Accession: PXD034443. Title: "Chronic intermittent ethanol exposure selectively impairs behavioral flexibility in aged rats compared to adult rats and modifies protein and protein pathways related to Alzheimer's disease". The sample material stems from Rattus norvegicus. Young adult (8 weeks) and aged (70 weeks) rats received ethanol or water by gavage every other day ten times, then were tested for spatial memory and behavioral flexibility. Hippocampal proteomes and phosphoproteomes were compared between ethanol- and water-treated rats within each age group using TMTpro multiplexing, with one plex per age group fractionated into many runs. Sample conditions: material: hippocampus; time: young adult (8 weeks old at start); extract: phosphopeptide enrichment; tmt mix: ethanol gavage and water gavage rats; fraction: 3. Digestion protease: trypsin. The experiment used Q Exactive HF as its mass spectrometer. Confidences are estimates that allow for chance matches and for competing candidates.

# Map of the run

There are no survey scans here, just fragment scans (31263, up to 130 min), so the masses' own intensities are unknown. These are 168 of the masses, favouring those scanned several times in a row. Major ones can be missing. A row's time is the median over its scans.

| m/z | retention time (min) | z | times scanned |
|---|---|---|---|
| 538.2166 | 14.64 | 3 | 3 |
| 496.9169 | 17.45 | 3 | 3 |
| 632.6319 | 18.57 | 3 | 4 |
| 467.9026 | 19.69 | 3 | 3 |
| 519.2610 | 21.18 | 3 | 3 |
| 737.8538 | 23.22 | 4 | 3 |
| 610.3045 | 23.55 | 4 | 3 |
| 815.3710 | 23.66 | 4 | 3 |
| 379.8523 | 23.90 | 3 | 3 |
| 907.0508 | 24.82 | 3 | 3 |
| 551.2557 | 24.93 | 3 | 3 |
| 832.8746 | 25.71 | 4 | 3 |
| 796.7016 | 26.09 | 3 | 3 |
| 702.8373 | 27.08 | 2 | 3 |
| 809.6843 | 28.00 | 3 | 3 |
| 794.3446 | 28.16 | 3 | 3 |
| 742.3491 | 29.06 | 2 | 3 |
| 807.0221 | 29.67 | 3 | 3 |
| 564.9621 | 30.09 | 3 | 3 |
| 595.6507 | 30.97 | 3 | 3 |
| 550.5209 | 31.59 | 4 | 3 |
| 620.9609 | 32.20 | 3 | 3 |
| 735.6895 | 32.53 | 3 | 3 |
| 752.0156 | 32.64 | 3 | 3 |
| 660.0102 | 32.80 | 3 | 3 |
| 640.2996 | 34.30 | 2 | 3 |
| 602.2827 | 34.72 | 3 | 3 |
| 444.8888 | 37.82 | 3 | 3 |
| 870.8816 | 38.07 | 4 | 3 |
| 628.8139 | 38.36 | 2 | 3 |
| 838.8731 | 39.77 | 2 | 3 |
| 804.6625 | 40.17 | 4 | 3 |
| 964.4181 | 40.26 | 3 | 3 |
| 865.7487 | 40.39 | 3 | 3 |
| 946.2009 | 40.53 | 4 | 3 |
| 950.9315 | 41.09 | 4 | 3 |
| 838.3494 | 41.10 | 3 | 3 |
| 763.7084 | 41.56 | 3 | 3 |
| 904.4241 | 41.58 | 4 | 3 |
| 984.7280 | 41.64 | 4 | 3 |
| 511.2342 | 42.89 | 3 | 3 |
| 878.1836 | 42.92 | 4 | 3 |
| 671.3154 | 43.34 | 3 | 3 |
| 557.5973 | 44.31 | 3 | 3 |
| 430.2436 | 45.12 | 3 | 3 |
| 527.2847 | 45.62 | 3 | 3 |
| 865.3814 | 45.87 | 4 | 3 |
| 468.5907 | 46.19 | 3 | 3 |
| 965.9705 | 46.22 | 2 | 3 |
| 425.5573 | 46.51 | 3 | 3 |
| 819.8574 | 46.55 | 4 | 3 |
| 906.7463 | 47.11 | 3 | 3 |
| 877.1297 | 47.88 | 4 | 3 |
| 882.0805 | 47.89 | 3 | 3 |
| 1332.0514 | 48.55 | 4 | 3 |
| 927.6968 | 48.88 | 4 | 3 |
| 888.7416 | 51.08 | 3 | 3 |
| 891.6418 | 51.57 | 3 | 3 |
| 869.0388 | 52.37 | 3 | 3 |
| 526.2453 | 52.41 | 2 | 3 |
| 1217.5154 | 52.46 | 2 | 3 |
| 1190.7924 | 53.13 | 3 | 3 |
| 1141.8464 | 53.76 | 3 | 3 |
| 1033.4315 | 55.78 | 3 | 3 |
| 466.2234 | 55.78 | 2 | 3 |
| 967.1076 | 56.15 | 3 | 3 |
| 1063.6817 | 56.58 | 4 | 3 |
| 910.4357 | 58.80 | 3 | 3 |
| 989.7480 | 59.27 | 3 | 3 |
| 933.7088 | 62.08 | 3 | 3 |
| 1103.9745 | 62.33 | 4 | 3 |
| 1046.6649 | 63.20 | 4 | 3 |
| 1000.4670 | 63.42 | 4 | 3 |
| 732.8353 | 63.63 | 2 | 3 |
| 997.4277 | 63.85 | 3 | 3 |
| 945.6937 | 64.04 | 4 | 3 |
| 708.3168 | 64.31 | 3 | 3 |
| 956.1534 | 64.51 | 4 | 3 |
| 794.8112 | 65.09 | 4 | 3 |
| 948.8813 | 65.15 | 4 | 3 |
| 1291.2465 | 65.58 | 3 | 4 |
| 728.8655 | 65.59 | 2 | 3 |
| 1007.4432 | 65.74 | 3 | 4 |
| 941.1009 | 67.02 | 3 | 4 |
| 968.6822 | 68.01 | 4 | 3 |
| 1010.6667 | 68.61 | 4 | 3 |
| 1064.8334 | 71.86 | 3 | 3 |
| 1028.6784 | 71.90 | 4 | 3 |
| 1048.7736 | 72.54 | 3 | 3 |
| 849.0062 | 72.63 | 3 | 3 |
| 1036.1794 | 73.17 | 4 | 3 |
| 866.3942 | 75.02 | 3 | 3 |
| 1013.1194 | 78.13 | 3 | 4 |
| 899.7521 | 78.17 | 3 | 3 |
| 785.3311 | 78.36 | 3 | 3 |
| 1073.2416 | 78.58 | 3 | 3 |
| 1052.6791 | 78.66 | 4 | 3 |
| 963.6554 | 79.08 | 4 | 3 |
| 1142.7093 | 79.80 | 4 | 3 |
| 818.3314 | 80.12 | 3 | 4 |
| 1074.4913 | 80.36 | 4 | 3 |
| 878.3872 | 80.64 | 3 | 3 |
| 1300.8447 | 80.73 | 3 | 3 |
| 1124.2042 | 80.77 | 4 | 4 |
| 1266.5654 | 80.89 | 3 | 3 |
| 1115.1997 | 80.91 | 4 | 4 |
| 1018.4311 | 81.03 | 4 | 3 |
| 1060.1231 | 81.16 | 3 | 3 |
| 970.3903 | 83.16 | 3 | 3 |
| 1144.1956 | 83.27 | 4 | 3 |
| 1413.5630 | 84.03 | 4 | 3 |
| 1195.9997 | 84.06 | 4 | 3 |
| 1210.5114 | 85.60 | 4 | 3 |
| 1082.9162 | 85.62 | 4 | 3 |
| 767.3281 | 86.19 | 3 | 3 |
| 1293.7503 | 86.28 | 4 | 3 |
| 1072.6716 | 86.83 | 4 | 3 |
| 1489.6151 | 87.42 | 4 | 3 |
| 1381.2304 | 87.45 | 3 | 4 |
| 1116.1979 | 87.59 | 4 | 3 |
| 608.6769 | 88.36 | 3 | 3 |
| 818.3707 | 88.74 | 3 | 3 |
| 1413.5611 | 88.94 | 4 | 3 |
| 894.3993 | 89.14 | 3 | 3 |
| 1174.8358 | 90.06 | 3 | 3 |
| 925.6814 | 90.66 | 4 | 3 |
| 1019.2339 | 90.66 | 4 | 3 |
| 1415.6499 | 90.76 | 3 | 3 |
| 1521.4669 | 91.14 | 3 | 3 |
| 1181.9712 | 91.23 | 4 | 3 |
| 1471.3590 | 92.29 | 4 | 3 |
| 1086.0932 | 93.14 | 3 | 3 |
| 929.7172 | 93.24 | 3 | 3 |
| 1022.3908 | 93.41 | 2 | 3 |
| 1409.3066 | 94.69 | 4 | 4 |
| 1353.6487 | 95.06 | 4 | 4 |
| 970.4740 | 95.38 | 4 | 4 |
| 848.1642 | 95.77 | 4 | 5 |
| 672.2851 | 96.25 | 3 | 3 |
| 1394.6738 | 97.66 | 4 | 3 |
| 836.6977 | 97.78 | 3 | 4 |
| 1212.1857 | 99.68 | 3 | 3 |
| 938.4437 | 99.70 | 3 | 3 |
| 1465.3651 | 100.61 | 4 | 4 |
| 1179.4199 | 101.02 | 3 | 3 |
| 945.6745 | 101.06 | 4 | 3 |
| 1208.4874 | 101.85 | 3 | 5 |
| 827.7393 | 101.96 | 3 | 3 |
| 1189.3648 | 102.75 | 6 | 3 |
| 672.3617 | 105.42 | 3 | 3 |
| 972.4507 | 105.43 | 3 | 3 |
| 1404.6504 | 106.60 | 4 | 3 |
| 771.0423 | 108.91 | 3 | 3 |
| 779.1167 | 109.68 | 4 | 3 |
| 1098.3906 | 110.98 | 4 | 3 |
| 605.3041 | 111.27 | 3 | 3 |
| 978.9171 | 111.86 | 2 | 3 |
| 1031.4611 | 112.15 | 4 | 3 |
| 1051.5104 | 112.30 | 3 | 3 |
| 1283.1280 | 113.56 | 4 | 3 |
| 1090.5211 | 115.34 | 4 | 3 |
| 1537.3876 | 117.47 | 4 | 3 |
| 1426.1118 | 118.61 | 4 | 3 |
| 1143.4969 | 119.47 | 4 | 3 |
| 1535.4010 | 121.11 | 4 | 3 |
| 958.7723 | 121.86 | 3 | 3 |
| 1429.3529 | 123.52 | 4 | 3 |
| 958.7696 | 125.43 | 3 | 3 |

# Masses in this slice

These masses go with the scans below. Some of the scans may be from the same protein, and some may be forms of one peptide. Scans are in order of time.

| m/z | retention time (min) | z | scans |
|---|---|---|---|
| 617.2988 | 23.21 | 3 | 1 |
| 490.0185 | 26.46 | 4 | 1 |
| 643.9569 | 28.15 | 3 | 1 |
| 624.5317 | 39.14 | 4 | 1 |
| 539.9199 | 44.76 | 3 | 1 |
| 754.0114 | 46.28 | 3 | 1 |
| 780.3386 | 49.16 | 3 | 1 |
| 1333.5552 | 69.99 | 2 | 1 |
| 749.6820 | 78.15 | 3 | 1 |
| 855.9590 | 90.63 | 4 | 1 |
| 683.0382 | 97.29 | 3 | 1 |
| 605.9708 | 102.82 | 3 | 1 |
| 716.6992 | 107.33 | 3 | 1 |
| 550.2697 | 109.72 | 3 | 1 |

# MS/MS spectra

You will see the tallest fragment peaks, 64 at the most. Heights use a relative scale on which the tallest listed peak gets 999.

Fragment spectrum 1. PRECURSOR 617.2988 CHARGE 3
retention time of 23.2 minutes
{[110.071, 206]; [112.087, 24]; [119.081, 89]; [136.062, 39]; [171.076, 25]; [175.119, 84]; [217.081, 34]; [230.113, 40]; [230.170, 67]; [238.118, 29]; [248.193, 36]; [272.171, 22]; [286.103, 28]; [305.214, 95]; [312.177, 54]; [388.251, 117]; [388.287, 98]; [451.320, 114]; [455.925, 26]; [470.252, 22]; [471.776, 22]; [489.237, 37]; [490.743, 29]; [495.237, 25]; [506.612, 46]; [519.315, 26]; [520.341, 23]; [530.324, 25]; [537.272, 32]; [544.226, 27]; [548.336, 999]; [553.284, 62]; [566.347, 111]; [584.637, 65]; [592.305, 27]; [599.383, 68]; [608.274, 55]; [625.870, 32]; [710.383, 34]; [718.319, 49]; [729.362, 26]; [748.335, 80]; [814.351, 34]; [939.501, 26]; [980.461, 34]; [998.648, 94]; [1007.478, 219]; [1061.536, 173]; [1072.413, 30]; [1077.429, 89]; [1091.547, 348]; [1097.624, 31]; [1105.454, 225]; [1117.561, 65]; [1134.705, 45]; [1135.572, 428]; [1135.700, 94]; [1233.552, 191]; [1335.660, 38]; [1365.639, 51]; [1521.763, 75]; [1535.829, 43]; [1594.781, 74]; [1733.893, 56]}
Shortlist:
  [TMTpro]-STHNS[Phospho]PIHTATGSR | 65%
  [TMTpro]-S[Phospho]THNSPIHTATGSR | 20%
  [TMTpro]-ST[Phospho]HNSPIHTATGSR | 5%
From: C2 calcium-dependent domain containing 5 (C2cd5, A0A8I6GFP7)
Identified fragments for the first candidate: y1 at 175.119 | y6 at 592.305 | y7 at 729.362 | y9 at 939.501 | y9^2+ at 470.252 | p-H3PO4^3+ at 584.637 | imm H at 110.071 | imm R-NH3 at 112.087 | cleaved tag at 305.214

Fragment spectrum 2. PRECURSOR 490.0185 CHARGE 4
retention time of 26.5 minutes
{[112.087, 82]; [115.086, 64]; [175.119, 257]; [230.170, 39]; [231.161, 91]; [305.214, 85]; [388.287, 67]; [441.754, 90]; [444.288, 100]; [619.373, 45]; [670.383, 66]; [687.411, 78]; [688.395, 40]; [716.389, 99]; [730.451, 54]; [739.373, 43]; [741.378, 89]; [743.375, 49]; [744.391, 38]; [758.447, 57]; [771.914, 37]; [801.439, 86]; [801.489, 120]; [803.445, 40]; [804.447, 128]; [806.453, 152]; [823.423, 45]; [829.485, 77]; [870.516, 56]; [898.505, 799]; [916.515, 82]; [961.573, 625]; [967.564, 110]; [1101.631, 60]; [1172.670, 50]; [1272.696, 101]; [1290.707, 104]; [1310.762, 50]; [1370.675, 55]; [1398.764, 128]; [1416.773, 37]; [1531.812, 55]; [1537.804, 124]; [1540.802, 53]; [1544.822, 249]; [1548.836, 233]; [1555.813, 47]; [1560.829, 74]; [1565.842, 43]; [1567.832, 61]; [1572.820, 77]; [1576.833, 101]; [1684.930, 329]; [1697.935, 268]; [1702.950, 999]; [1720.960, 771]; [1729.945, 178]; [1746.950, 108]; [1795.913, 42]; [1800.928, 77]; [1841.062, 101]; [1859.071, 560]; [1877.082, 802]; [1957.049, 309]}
Shortlist:
  [TMTpro]-RPEAAS[Phospho]PQK[TMTpro]ER | 99%
From: A-kinase anchor protein 5 (Akap5, P24587)
Identified fragments: y1 at 175.119 | y5 at 961.573 | b1^2+ at 231.161 | b3 at 687.411 | b4 at 758.447 | b5 at 829.485 | y7-H3PO4 at 1101.631 | y8-H3PO4 at 1172.670 | y10-H3PO4 at 1398.764 | b3-NH3 at 670.383 | b6-H3PO4 at 898.505 | a4 at 730.451 | a5 at 801.489 | p at 1957.049 | imm R-NH3 at 112.087 | cleaved tag at 305.214

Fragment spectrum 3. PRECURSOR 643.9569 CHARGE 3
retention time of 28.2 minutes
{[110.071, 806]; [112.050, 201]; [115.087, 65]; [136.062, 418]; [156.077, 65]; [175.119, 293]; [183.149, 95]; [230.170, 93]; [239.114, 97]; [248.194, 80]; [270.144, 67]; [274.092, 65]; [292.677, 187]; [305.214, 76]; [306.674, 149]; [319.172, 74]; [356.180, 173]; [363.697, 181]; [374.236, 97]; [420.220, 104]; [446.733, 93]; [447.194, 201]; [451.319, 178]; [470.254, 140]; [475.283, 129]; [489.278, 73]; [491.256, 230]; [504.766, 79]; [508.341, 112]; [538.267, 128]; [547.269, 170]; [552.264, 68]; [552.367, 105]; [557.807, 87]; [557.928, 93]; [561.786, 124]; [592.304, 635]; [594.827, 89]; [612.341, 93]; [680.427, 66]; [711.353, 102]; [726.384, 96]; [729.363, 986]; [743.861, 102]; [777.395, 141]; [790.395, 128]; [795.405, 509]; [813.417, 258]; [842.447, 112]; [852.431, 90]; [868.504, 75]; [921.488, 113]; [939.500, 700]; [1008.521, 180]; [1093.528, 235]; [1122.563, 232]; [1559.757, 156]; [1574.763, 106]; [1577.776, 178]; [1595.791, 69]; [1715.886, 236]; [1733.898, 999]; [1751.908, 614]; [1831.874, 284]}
Shortlist:
  [TMTpro]-S[Phospho]THNS[Phospho]PIHTATGSR | 95%
From: C2 calcium-dependent domain containing 5 (C2cd5, A0A8I6GFP7)
Identified fragments: y1 at 175.119 | y3 at 319.172 | y4 at 420.220 | y5 at 491.256 | y6 at 592.304 | y7 at 729.363 | y8 at 842.447 | y9 at 939.500 | y9^2+ at 470.254 | y7-H2O at 711.353 | y7-H2O^2+ at 356.180 | y9-H2O at 921.488 | y10-H3PO4 at 1008.521 | y10-H3PO4^2+ at 504.766 | y11-H3PO4 at 1122.563 | y11-H3PO4^2+ at 561.786 | b2-H3PO4 at 475.283 | b3-H3PO4 at 612.341 | b3-H3PO4^2+ at 306.674 | b4-H3PO4 at 726.384 | b4-H3PO4^2+ at 363.697 | b5-H3PO4^2+ at 447.194 | b7-H3PO4^2+ at 552.264 | int(TH) at 239.114 | imm H at 110.071 | cleaved tag at 305.214

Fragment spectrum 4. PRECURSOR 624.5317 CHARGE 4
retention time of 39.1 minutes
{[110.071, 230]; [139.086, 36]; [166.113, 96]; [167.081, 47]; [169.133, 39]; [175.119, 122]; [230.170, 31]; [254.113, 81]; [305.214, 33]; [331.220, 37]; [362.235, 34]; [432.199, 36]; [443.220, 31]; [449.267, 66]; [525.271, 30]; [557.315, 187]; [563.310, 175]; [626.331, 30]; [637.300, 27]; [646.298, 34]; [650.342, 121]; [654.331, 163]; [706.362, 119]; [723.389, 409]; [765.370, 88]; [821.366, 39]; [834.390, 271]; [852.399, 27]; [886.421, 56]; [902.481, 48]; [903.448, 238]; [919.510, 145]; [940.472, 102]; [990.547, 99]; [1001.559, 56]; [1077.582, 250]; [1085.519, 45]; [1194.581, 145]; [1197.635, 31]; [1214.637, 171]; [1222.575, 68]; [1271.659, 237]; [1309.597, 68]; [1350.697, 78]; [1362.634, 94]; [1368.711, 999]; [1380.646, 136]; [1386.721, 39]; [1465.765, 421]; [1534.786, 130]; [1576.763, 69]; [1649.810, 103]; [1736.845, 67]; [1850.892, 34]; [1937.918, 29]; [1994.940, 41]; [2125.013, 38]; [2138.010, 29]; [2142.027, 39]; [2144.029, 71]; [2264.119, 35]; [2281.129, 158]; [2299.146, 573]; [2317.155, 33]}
Shortlist:
  [TMTpro]-GSNSDS[Phospho]PPGHSAPVPS[Phospho]PERR | 99%
From: Ankyrin repeat domain 63 (Ankrd63, A0A8I6AAG2)
Identified fragments: y1 at 175.119 | y2 at 331.220 | y2^2+ at 166.113 | y4 at 557.315 | y6 at 821.366 | b1 at 362.235 | b2 at 449.267 | b3 at 563.310 | b4 at 650.342 | b5 at 765.370 | y5-H3PO4 at 626.331 | y6-H3PO4 at 723.389 | y8-H3PO4 at 919.510 | y9-H3PO4 at 990.547 | y10-H3PO4 at 1077.582 | y11-H3PO4 at 1214.637 | y12-H3PO4 at 1271.659 | y13-H3PO4 at 1368.711 | y14-H3PO4 at 1465.765 | b6-H3PO4 at 834.390 | b9-H3PO4 at 1085.519 | b10-H3PO4 at 1222.575 | b11-H3PO4 at 1309.597 | b12-H3PO4 at 1380.646 | b14-H3PO4 at 1576.763 | imm H at 110.071 | cleaved tag at 305.214

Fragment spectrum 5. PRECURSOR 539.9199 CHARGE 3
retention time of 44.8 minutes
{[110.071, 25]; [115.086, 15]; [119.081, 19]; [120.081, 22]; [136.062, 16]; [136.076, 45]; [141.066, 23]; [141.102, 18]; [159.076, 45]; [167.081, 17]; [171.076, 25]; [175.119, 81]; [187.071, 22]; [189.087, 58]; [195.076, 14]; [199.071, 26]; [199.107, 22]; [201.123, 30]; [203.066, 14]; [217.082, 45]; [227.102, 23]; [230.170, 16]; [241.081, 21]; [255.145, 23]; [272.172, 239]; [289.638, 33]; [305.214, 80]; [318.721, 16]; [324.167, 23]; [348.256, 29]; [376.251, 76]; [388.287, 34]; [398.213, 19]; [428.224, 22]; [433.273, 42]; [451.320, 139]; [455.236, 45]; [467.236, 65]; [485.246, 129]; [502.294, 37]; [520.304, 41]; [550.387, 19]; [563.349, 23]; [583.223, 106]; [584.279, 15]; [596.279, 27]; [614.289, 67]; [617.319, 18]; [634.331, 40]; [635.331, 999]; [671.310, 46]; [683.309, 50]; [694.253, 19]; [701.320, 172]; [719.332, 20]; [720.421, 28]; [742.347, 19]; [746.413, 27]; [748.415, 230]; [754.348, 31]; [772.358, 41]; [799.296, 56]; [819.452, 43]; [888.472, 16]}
Shortlist:
  [TMTpro]-AGSDLASEGSS[Phospho]PR | 90%
  [TMTpro]-AGSDLASEGS[Phospho]SPR | 10%
From: Transmembrane protein 229A (Tmem229a, A0ABK0LBW2)
Identified fragments for the first candidate: y1 at 175.119 | y2 at 272.172 | y5 at 583.223 | y7 at 799.296 | b1 at 376.251 | b2 at 433.273 | b3 at 520.304 | b4 at 635.331 | b5 at 748.415 | b6 at 819.452 | y2-NH3 at 255.145 | y4-H3PO4 at 428.224 | y5-H3PO4 at 485.246 | y6-H3PO4 at 614.289 | y6-H2O at 694.253 | y7-H3PO4 at 701.320 | y8-H3PO4 at 772.358 | b3-H2O at 502.294 | b4-H2O at 617.319 | b7-H2O at 888.472 | a1 at 348.256 | a5 at 720.421 | int(AS-H2O) at 141.066 | int(AS) at 159.076 | int(EG) at 187.071 | int(SE-CO) at 189.087 | int(SE-H2O) at 199.071 | int(SD) at 203.066 | int(SE) at 217.082 | cleaved tag at 305.214

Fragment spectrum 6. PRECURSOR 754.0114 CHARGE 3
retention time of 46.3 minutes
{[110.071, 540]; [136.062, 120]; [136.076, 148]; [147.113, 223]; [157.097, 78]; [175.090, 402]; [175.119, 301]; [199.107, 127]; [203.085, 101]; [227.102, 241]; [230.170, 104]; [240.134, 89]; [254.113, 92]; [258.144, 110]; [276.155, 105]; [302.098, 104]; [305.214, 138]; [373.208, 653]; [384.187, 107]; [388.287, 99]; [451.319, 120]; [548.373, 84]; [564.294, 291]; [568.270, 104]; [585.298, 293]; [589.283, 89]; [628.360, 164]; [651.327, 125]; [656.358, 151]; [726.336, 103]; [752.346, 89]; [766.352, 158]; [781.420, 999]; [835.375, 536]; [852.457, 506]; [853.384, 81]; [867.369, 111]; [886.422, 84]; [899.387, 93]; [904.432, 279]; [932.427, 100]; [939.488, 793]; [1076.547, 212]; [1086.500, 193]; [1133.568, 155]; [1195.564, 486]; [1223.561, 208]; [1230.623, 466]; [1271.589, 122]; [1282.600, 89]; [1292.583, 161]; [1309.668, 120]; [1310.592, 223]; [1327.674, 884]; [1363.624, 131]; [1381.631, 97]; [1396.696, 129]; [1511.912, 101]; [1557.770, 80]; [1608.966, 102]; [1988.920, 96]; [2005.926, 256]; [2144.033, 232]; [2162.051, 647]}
Shortlist:
  [TMTpro]-GSN[Deamidated]S[Phospho]DSPPGHSAPVPSPER | 90%
From: Ankyrin repeat domain 63 (Ankrd63, A0A8I6AAG2)
Identified fragments: y1 at 175.119 | y5 at 585.298 | y7 at 781.420 | y8 at 852.457 | y9 at 939.488 | y10 at 1076.547 | y11 at 1133.568 | y12 at 1230.623 | y13 at 1327.674 | b3 at 564.294 | y3-NH3 at 384.187 | y5-NH3 at 568.270 | y13-H2O at 1309.668 | y14-H2O at 1396.696 | b6-H3PO4 at 835.375 | b7-H3PO4 at 932.427 | b9-H3PO4 at 1086.500 | b10-H3PO4 at 1223.561 | b11-H3PO4 at 1310.592 | b12-H3PO4 at 1381.631 | int(PE-CO) at 199.107 | int(PE) at 227.102 | imm H at 110.071 | cleaved tag at 305.214

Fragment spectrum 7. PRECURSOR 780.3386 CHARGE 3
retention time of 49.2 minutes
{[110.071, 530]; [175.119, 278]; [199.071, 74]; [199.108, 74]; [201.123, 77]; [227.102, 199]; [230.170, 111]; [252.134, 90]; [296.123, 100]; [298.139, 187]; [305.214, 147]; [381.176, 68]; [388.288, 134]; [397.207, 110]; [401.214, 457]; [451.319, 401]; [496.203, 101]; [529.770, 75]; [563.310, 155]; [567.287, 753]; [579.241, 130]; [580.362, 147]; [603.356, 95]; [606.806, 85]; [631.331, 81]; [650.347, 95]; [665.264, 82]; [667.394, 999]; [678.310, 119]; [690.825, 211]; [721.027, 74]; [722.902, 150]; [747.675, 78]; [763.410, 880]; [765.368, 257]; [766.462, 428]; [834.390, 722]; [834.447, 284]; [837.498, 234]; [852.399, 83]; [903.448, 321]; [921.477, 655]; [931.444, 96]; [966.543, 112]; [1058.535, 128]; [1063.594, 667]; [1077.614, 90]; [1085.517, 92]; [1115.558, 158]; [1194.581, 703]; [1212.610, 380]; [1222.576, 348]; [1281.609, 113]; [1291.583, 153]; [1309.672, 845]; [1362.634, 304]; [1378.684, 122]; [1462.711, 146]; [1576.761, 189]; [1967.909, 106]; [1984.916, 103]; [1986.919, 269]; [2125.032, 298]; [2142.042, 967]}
Compared with scan 4, this peptide measures about 156.10 Da lighter. The peaks in common include scan 4's b3, b4, b5 and y1. Shifted by that mass: scan 4's y4 to 401.214 (y3 here), y6 to 665.264 (y5 here).
Shortlist:
  [TMTpro]-GSNSDS[Phospho]PPGHSAPVPS[Phospho]PER | 99%
From: Ankyrin repeat domain 63 (Ankrd63, A0A8I6AAG2)
Identified fragments: y1 at 175.119 | y3 at 401.214 | y5 at 665.264 | b3 at 563.310 | b4 at 650.347 | b5 at 765.368 | y5-H3PO4 at 567.287 | y7-H3PO4 at 763.410 | y8-H3PO4 at 834.447 | y9-H3PO4 at 921.477 | y10-H3PO4 at 1058.535 | y10-H3PO4^2+ at 529.770 | y11-H3PO4 at 1115.558 | y12-H3PO4 at 1212.610 | y12-H3PO4^2+ at 606.806 | y13-H3PO4 at 1309.672 | b6-H3PO4 at 834.390 | b7-H3PO4 at 931.444 | b9-H3PO4 at 1085.517 | b10-H3PO4 at 1222.576 | b12-H3PO4^2+ at 690.825 | b14-H3PO4 at 1576.761 | p-H3PO4^3+ at 747.675 | int(PE-CO) at 199.108 | int(PE) at 227.102 | int(PPG) at 252.134 | imm H at 110.071 | cleaved tag at 305.214

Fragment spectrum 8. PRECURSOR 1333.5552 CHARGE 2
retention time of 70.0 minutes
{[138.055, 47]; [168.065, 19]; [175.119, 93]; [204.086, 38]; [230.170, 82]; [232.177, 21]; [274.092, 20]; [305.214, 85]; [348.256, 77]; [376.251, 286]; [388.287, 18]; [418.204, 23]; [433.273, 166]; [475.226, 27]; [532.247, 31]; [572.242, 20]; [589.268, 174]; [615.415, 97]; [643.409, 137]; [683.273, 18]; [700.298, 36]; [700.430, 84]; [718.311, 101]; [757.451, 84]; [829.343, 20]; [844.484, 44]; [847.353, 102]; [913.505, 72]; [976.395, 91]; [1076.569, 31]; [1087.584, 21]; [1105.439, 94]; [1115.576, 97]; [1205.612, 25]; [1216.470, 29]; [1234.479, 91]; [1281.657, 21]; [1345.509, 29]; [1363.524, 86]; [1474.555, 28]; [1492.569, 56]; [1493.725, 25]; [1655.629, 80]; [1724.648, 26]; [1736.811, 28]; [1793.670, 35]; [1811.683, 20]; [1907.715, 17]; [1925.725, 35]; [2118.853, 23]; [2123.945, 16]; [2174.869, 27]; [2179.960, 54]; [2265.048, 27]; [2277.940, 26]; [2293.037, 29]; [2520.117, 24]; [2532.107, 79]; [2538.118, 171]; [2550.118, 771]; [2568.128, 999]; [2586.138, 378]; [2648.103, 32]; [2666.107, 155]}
Shortlist:
  [TMTpro]-AGPLGGSS[Phospho]YEEEEEEEGGGGGER | 98%
From: Nectin-1 (Nectin1, A6J3U6)
Identified fragments: y1 at 175.119 | y4 at 418.204 | y5 at 475.226 | y6 at 532.247 | y7 at 589.268 | y8 at 718.311 | y9 at 847.353 | y10 at 976.395 | y11 at 1105.439 | y12 at 1234.479 | y13 at 1363.524 | y14 at 1492.569 | y15 at 1655.629 | b1 at 376.251 | b2 at 433.273 | b4 at 643.409 | b5 at 700.430 | b6 at 757.451 | b7 at 844.484 | y7-NH3 at 572.242 | y8-H2O at 700.298 | y9-H2O at 829.343 | y12-H2O at 1216.470 | y13-H2O at 1345.509 | y14-H2O at 1474.555 | y16-H3PO4 at 1724.648 | y17-H3PO4 at 1811.683 | y19-H3PO4 at 1925.725 | b8-H3PO4 at 913.505 | b9-H3PO4 at 1076.569 | b10-H3PO4 at 1205.612 | a1 at 348.256 | a4 at 615.415 | p at 2666.107 | cleaved tag at 305.214

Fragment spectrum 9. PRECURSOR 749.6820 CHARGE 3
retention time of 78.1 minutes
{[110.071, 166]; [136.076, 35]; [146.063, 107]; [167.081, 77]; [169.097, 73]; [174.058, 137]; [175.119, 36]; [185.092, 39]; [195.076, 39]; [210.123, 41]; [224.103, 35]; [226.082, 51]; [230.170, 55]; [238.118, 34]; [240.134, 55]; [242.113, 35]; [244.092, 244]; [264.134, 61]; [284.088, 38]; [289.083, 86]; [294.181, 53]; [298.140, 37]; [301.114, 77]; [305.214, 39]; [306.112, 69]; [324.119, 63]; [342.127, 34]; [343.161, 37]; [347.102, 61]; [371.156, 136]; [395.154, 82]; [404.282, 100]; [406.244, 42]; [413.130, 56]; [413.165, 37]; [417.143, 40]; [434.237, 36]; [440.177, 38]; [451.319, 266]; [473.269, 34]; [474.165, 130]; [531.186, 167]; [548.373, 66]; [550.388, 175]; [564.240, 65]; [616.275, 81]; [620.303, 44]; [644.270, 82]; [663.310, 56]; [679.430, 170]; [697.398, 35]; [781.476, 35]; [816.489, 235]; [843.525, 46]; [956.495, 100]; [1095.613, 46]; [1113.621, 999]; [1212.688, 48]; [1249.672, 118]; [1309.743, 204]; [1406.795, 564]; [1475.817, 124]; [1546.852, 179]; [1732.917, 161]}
Shortlist:
  [Acetyl]-MDQGEAS[Phospho]PPVPAEHEVK[TMTpro] | 99%
From: Rho guanine nucleotide exchange factor 10 (Arhgef10, A6IWD5)
Identified fragments: y1 at 451.319 | y2 at 550.388 | y3 at 679.430 | y4 at 816.489 | y5^2+ at 473.269 | y7 at 1113.621 | y8 at 1212.688 | y9 at 1309.743 | y10 at 1406.795 | b1 at 174.058 | b2 at 289.083 | b3 at 417.143 | b4 at 474.165 | y7-H2O at 1095.613 | y11-H3PO4 at 1475.817 | y12-H3PO4 at 1546.852 | y14-H3PO4 at 1732.917 | a1 at 146.063 | int(PA) at 169.097 | int(DQ) at 244.092 | int(PPV) at 294.181 | int(PAE) at 298.140 | int(DQG) at 301.114 | int(PAEHE) at 564.240 | int(PAEHEV) at 663.310 | imm H at 110.071 | cleaved tag at 305.214

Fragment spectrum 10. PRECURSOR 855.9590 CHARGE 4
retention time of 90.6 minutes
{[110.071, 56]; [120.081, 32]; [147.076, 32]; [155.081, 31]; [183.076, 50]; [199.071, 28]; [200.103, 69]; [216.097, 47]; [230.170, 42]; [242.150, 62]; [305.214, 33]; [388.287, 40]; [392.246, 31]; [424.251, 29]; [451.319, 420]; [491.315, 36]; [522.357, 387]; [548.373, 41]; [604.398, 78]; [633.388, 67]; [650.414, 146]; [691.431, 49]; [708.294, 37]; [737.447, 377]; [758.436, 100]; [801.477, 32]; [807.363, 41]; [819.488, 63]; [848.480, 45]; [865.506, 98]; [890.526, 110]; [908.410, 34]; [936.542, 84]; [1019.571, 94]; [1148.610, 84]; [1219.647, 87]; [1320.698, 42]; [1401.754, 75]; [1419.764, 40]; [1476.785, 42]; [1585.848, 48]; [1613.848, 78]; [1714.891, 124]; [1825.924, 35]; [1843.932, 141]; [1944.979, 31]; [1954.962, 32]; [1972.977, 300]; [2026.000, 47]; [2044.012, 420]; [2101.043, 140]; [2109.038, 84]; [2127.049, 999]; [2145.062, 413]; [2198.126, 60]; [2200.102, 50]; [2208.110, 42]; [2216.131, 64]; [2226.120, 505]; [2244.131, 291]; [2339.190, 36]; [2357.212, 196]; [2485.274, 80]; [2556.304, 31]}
Shortlist:
  [TMTpro]-SVLSQAEEATVGHTEEATVIQAQSQAK[TMTpro] | 99%
From: A-kinase anchor protein 5 (Akap5, P24587)
Identified fragments: y1 at 451.319 | y2 at 522.357 | y3 at 650.414 | y4 at 737.447 | y5 at 865.506 | y6 at 936.542 | b1 at 392.246 | b2 at 491.315 | b3 at 604.398 | b4 at 691.431 | b5 at 819.488 | b6 at 890.526 | b7 at 1019.571 | b8 at 1148.610 | b9 at 1219.647 | b10 at 1320.698 | b11 at 1419.764 | b12 at 1476.785 | b13 at 1613.848 | b14 at 1714.891 | b15 at 1843.932 | b16 at 1972.977 | b17 at 2044.012 | b18 at 2145.062 | b19 at 2244.131 | b20 at 2357.212 | b21 at 2485.274 | b22 at 2556.304 | y3-NH3 at 633.388 | y5-NH3 at 848.480 | y5-H2O^2+ at 424.251 | b5-H2O at 801.477 | b11-H2O at 1401.754 | b15-H2O at 1825.924 | b16-H2O at 1954.962 | b17-H2O at 2026.000 | b18-H2O at 2127.049 | b19-H2O at 2226.120 | b20-H2O at 2339.190 | a13 at 1585.848 | a16 at 1944.979 | a19 at 2216.131 | int(QA) at 200.103 | int(SQ) at 216.097 | int(IQ) at 242.150 | imm H at 110.071 | cleaved tag at 305.214

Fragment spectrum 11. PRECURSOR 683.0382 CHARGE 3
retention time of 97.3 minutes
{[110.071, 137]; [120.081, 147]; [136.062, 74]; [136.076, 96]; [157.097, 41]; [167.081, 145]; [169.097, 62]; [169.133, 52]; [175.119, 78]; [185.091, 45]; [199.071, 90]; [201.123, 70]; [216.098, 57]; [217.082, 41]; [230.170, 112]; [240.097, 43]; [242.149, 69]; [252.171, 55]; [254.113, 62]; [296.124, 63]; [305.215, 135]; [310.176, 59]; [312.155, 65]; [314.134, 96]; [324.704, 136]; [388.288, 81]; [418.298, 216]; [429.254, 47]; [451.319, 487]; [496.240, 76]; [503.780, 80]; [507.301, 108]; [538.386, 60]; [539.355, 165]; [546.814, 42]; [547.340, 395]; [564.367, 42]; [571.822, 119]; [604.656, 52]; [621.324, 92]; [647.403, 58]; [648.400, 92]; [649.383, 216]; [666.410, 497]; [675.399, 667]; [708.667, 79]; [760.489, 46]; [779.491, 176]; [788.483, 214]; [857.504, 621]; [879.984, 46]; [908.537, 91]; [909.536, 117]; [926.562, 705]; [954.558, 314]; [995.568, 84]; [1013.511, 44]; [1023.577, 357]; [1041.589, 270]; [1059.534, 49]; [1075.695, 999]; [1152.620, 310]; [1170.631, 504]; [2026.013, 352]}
Shortlist:
  [TMTpro]-LEQLS[Phospho]PSELQSK[TMTpro] | 99%
From: Selenoprotein O (Selenoo, B2GVA1)
Identified fragments: y1 at 451.319 | y3 at 666.410 | y4 at 779.491 | y5 at 908.537 | y6 at 995.568 | y7^2+ at 546.814 | b1 at 418.298 | b2 at 547.340 | b3 at 675.399 | b4 at 788.483 | y3-H2O at 648.400 | y3-NH3 at 649.383 | y3-H2O^2+ at 324.704 | b5-H3PO4 at 857.504 | b6-H3PO4 at 954.558 | b7-H3PO4 at 1041.589 | b8-H3PO4 at 1170.631 | a3 at 647.403 | a4 at 760.489 | int(PS-CO) at 157.097 | int(PS-H2O) at 167.081 | int(PS) at 185.091 | int(SE-H2O) at 199.071 | int(QS) at 216.098 | int(SE) at 217.082 | int(QL) at 242.149 | int(PSE-H2O) at 296.124 | int(PSE) at 314.134 | cleaved tag at 305.215

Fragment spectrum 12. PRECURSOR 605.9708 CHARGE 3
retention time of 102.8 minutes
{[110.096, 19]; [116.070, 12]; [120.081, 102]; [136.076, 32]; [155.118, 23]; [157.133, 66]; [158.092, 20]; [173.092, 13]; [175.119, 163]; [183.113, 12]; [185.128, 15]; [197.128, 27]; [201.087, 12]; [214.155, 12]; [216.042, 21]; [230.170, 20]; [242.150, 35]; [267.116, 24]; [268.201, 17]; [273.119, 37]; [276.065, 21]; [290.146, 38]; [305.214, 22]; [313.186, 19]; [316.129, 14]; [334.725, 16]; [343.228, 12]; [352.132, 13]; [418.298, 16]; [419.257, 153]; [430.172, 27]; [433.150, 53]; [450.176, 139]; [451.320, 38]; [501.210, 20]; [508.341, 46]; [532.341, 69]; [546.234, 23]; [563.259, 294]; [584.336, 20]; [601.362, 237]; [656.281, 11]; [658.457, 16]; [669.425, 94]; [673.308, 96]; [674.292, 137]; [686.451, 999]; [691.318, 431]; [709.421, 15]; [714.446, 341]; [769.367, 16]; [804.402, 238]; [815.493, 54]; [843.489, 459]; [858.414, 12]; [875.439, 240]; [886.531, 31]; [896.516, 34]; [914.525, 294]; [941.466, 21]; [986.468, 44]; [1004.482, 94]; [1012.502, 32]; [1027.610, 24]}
Shortlist:
  [TMTpro]-NLS[Phospho]LEAIQLC[Carbamidomethyl]DR | 99%
From: Phytanoyl-CoA hydroxylase-interacting protein-like (Phyhipl, Q6AYN4)
Identified fragments: y1 at 175.119 | y2 at 290.146 | y3 at 450.176 | y4 at 563.259 | y5 at 691.318 | y6 at 804.402 | y7 at 875.439 | y8 at 1004.482 | b1 at 419.257 | b2 at 532.341 | b5 at 941.466 | b6 at 1012.502 | y1-NH3 at 158.092 | y2-NH3 at 273.119 | y3-NH3 at 433.150 | y4-NH3 at 546.234 | y5-H2O at 673.308 | y5-NH3 at 674.292 | y7-NH3 at 858.414 | y8-H2O at 986.468 | b3-H3PO4 at 601.362 | b4-H3PO4 at 714.446 | b5-H3PO4 at 843.489 | b6-H3PO4 at 914.525 | b7-H3PO4 at 1027.610 | int(AI-CO) at 157.133 | int(EA-CO) at 173.092 | int(AI) at 185.128 | int(EA) at 201.087 | int(IQ-CO) at 214.155 | int(IQ) at 242.150 | int(C[Carbamidomethyl]D) at 276.065 | int(AIQ) at 313.186 | cleaved tag at 305.214

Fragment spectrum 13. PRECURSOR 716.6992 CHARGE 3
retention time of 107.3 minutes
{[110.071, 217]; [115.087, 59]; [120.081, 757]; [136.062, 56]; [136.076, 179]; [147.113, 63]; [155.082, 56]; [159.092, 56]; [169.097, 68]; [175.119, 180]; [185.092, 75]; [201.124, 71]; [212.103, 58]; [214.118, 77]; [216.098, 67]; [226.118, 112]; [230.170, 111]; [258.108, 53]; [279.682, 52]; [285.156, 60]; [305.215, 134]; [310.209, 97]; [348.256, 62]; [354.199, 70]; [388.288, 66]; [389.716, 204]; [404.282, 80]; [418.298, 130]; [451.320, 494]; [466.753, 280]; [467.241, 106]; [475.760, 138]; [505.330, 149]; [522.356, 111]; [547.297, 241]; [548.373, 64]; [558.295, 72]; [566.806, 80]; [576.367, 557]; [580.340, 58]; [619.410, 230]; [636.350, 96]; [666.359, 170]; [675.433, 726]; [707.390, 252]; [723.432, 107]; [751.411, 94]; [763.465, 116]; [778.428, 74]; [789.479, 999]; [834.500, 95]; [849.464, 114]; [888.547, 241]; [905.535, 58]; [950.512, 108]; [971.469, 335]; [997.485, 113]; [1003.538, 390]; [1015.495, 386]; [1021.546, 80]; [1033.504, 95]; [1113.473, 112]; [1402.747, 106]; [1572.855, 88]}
Shortlist:
  [TMTpro]-ISAVNVFPSNTS[Phospho]PFQR | 80%
  [TMTpro]-ISAVNVFPSNT[Phospho]SPFQR | 10%
  [TMTpro]-ISAVNVFPS[Phospho]NTSPFQR | 10%
From: WD repeat and FYVE domain-containing protein 3 (Wdfy3, A0A8I6A7K7)
Identified fragments for the first candidate: y1 at 175.119 | y4 at 547.297 | y9 at 1113.473 | b1 at 418.298 | b2 at 505.330 | b3 at 576.367 | b4 at 675.433 | b5 at 789.479 | b6 at 888.547 | y9-H3PO4 at 1015.495 | a3 at 548.373 | int(PS) at 185.092 | int(VN) at 214.118 | int(NT) at 216.098 | int(AVN) at 285.156 | imm F at 120.081 | cleaved tag at 305.215

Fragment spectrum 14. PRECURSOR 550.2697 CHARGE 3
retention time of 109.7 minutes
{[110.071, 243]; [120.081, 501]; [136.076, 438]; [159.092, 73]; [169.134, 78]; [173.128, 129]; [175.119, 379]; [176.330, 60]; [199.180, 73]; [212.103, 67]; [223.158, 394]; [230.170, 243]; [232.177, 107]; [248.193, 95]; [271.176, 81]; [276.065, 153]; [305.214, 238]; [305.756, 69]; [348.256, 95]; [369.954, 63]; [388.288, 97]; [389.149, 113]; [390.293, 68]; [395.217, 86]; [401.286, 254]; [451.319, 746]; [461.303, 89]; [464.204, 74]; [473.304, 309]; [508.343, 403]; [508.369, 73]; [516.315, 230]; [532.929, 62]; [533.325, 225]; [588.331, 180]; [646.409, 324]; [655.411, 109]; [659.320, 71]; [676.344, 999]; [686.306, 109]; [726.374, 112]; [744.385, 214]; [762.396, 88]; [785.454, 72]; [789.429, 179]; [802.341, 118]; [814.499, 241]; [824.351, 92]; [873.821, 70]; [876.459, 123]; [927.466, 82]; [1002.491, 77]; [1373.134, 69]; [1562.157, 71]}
Shortlist:
  [TMTpro]-S[Phospho]VDSSLC[Carbamidomethyl]DLLR | 99%
From: Rho guanine nucleotide exchange factor 10 (Arhgef10, A6IWD5)
Identified fragments: y1 at 175.119 | y3 at 401.286 | y4 at 516.315 | y5 at 676.344 | y6 at 789.429 | y6^2+ at 395.217 | y7 at 876.459 | b3 at 686.306 | y2-NH3 at 271.176 | y5-NH3 at 659.320 | b2-H3PO4 at 473.304 | b3-H3PO4 at 588.331 | b5-H3PO4 at 762.396 | int(LC[Carbamidomethyl]D) at 389.149 | cleaved tag at 305.214

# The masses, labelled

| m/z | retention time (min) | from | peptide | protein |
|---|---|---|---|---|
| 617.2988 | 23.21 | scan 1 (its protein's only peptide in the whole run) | [TMTpro]-STHNS[Phospho]PIHTATGSR (site uncertain) | C2cd5 (rests on one peptide) |
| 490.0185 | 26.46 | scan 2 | [TMTpro]-RPEAAS[Phospho]PQK[TMTpro]ER | Akap5 |
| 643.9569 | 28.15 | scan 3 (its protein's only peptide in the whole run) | [TMTpro]-S[Phospho]THNS[Phospho]PIHTATGSR | C2cd5 (rests on one peptide) |
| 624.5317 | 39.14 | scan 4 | [TMTpro]-GSNSDS[Phospho]PPGHSAPVPS[Phospho]PERR | Ankrd63 |
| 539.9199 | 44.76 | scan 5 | [TMTpro]-AGSDLASEGSS[Phospho]PR (site uncertain) | Tmem229a |
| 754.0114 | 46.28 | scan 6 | [TMTpro]-GSN[Deamidated]S[Phospho]DSPPGHSAPVPSPER | Ankrd63 |
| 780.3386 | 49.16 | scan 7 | [TMTpro]-GSNSDS[Phospho]PPGHSAPVPS[Phospho]PER | Ankrd63 |
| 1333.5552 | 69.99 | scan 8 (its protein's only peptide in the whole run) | [TMTpro]-AGPLGGSS[Phospho]YEEEEEEEGGGGGER | Nectin1 (rests on one peptide) |
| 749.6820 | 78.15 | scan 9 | [Acetyl]-MDQGEAS[Phospho]PPVPAEHEVK[TMTpro] | Arhgef10 |
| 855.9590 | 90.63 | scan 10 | [TMTpro]-SVLSQAEEATVGHTEEATVIQAQSQAK[TMTpro] | Akap5 |
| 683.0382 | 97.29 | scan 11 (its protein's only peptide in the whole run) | [TMTpro]-LEQLS[Phospho]PSELQSK[TMTpro] | Selenoo (rests on one peptide) |
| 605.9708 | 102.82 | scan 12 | [TMTpro]-NLS[Phospho]LEAIQLC[Carbamidomethyl]DR | Phyhipl |
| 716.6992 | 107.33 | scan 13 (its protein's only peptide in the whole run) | [TMTpro]-ISAVNVFPSNTS[Phospho]PFQR (site uncertain) | Wdfy3 (rests on one peptide) |
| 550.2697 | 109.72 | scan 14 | [TMTpro]-S[Phospho]VDSSLC[Carbamidomethyl]DLLR | Arhgef10 |

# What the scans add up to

- Scans 2 and 10: 2 peptides of A-kinase anchor protein 5 (Akap5, P24587). These scans cover residues 17-27 and 320-346 of its 714 residues.
- Scans 4, 6 and 7: 2 peptides of Ankyrin repeat domain 63 (Ankrd63, A0A8I6AAG2). These scans cover residues 188-207 of its 390 residues.
- Scans 9 and 14: 2 peptides of Rho guanine nucleotide exchange factor 10 (Arhgef10, A6IWD5). These scans cover residues 1-17 and 1304-1314 of its 1373 residues.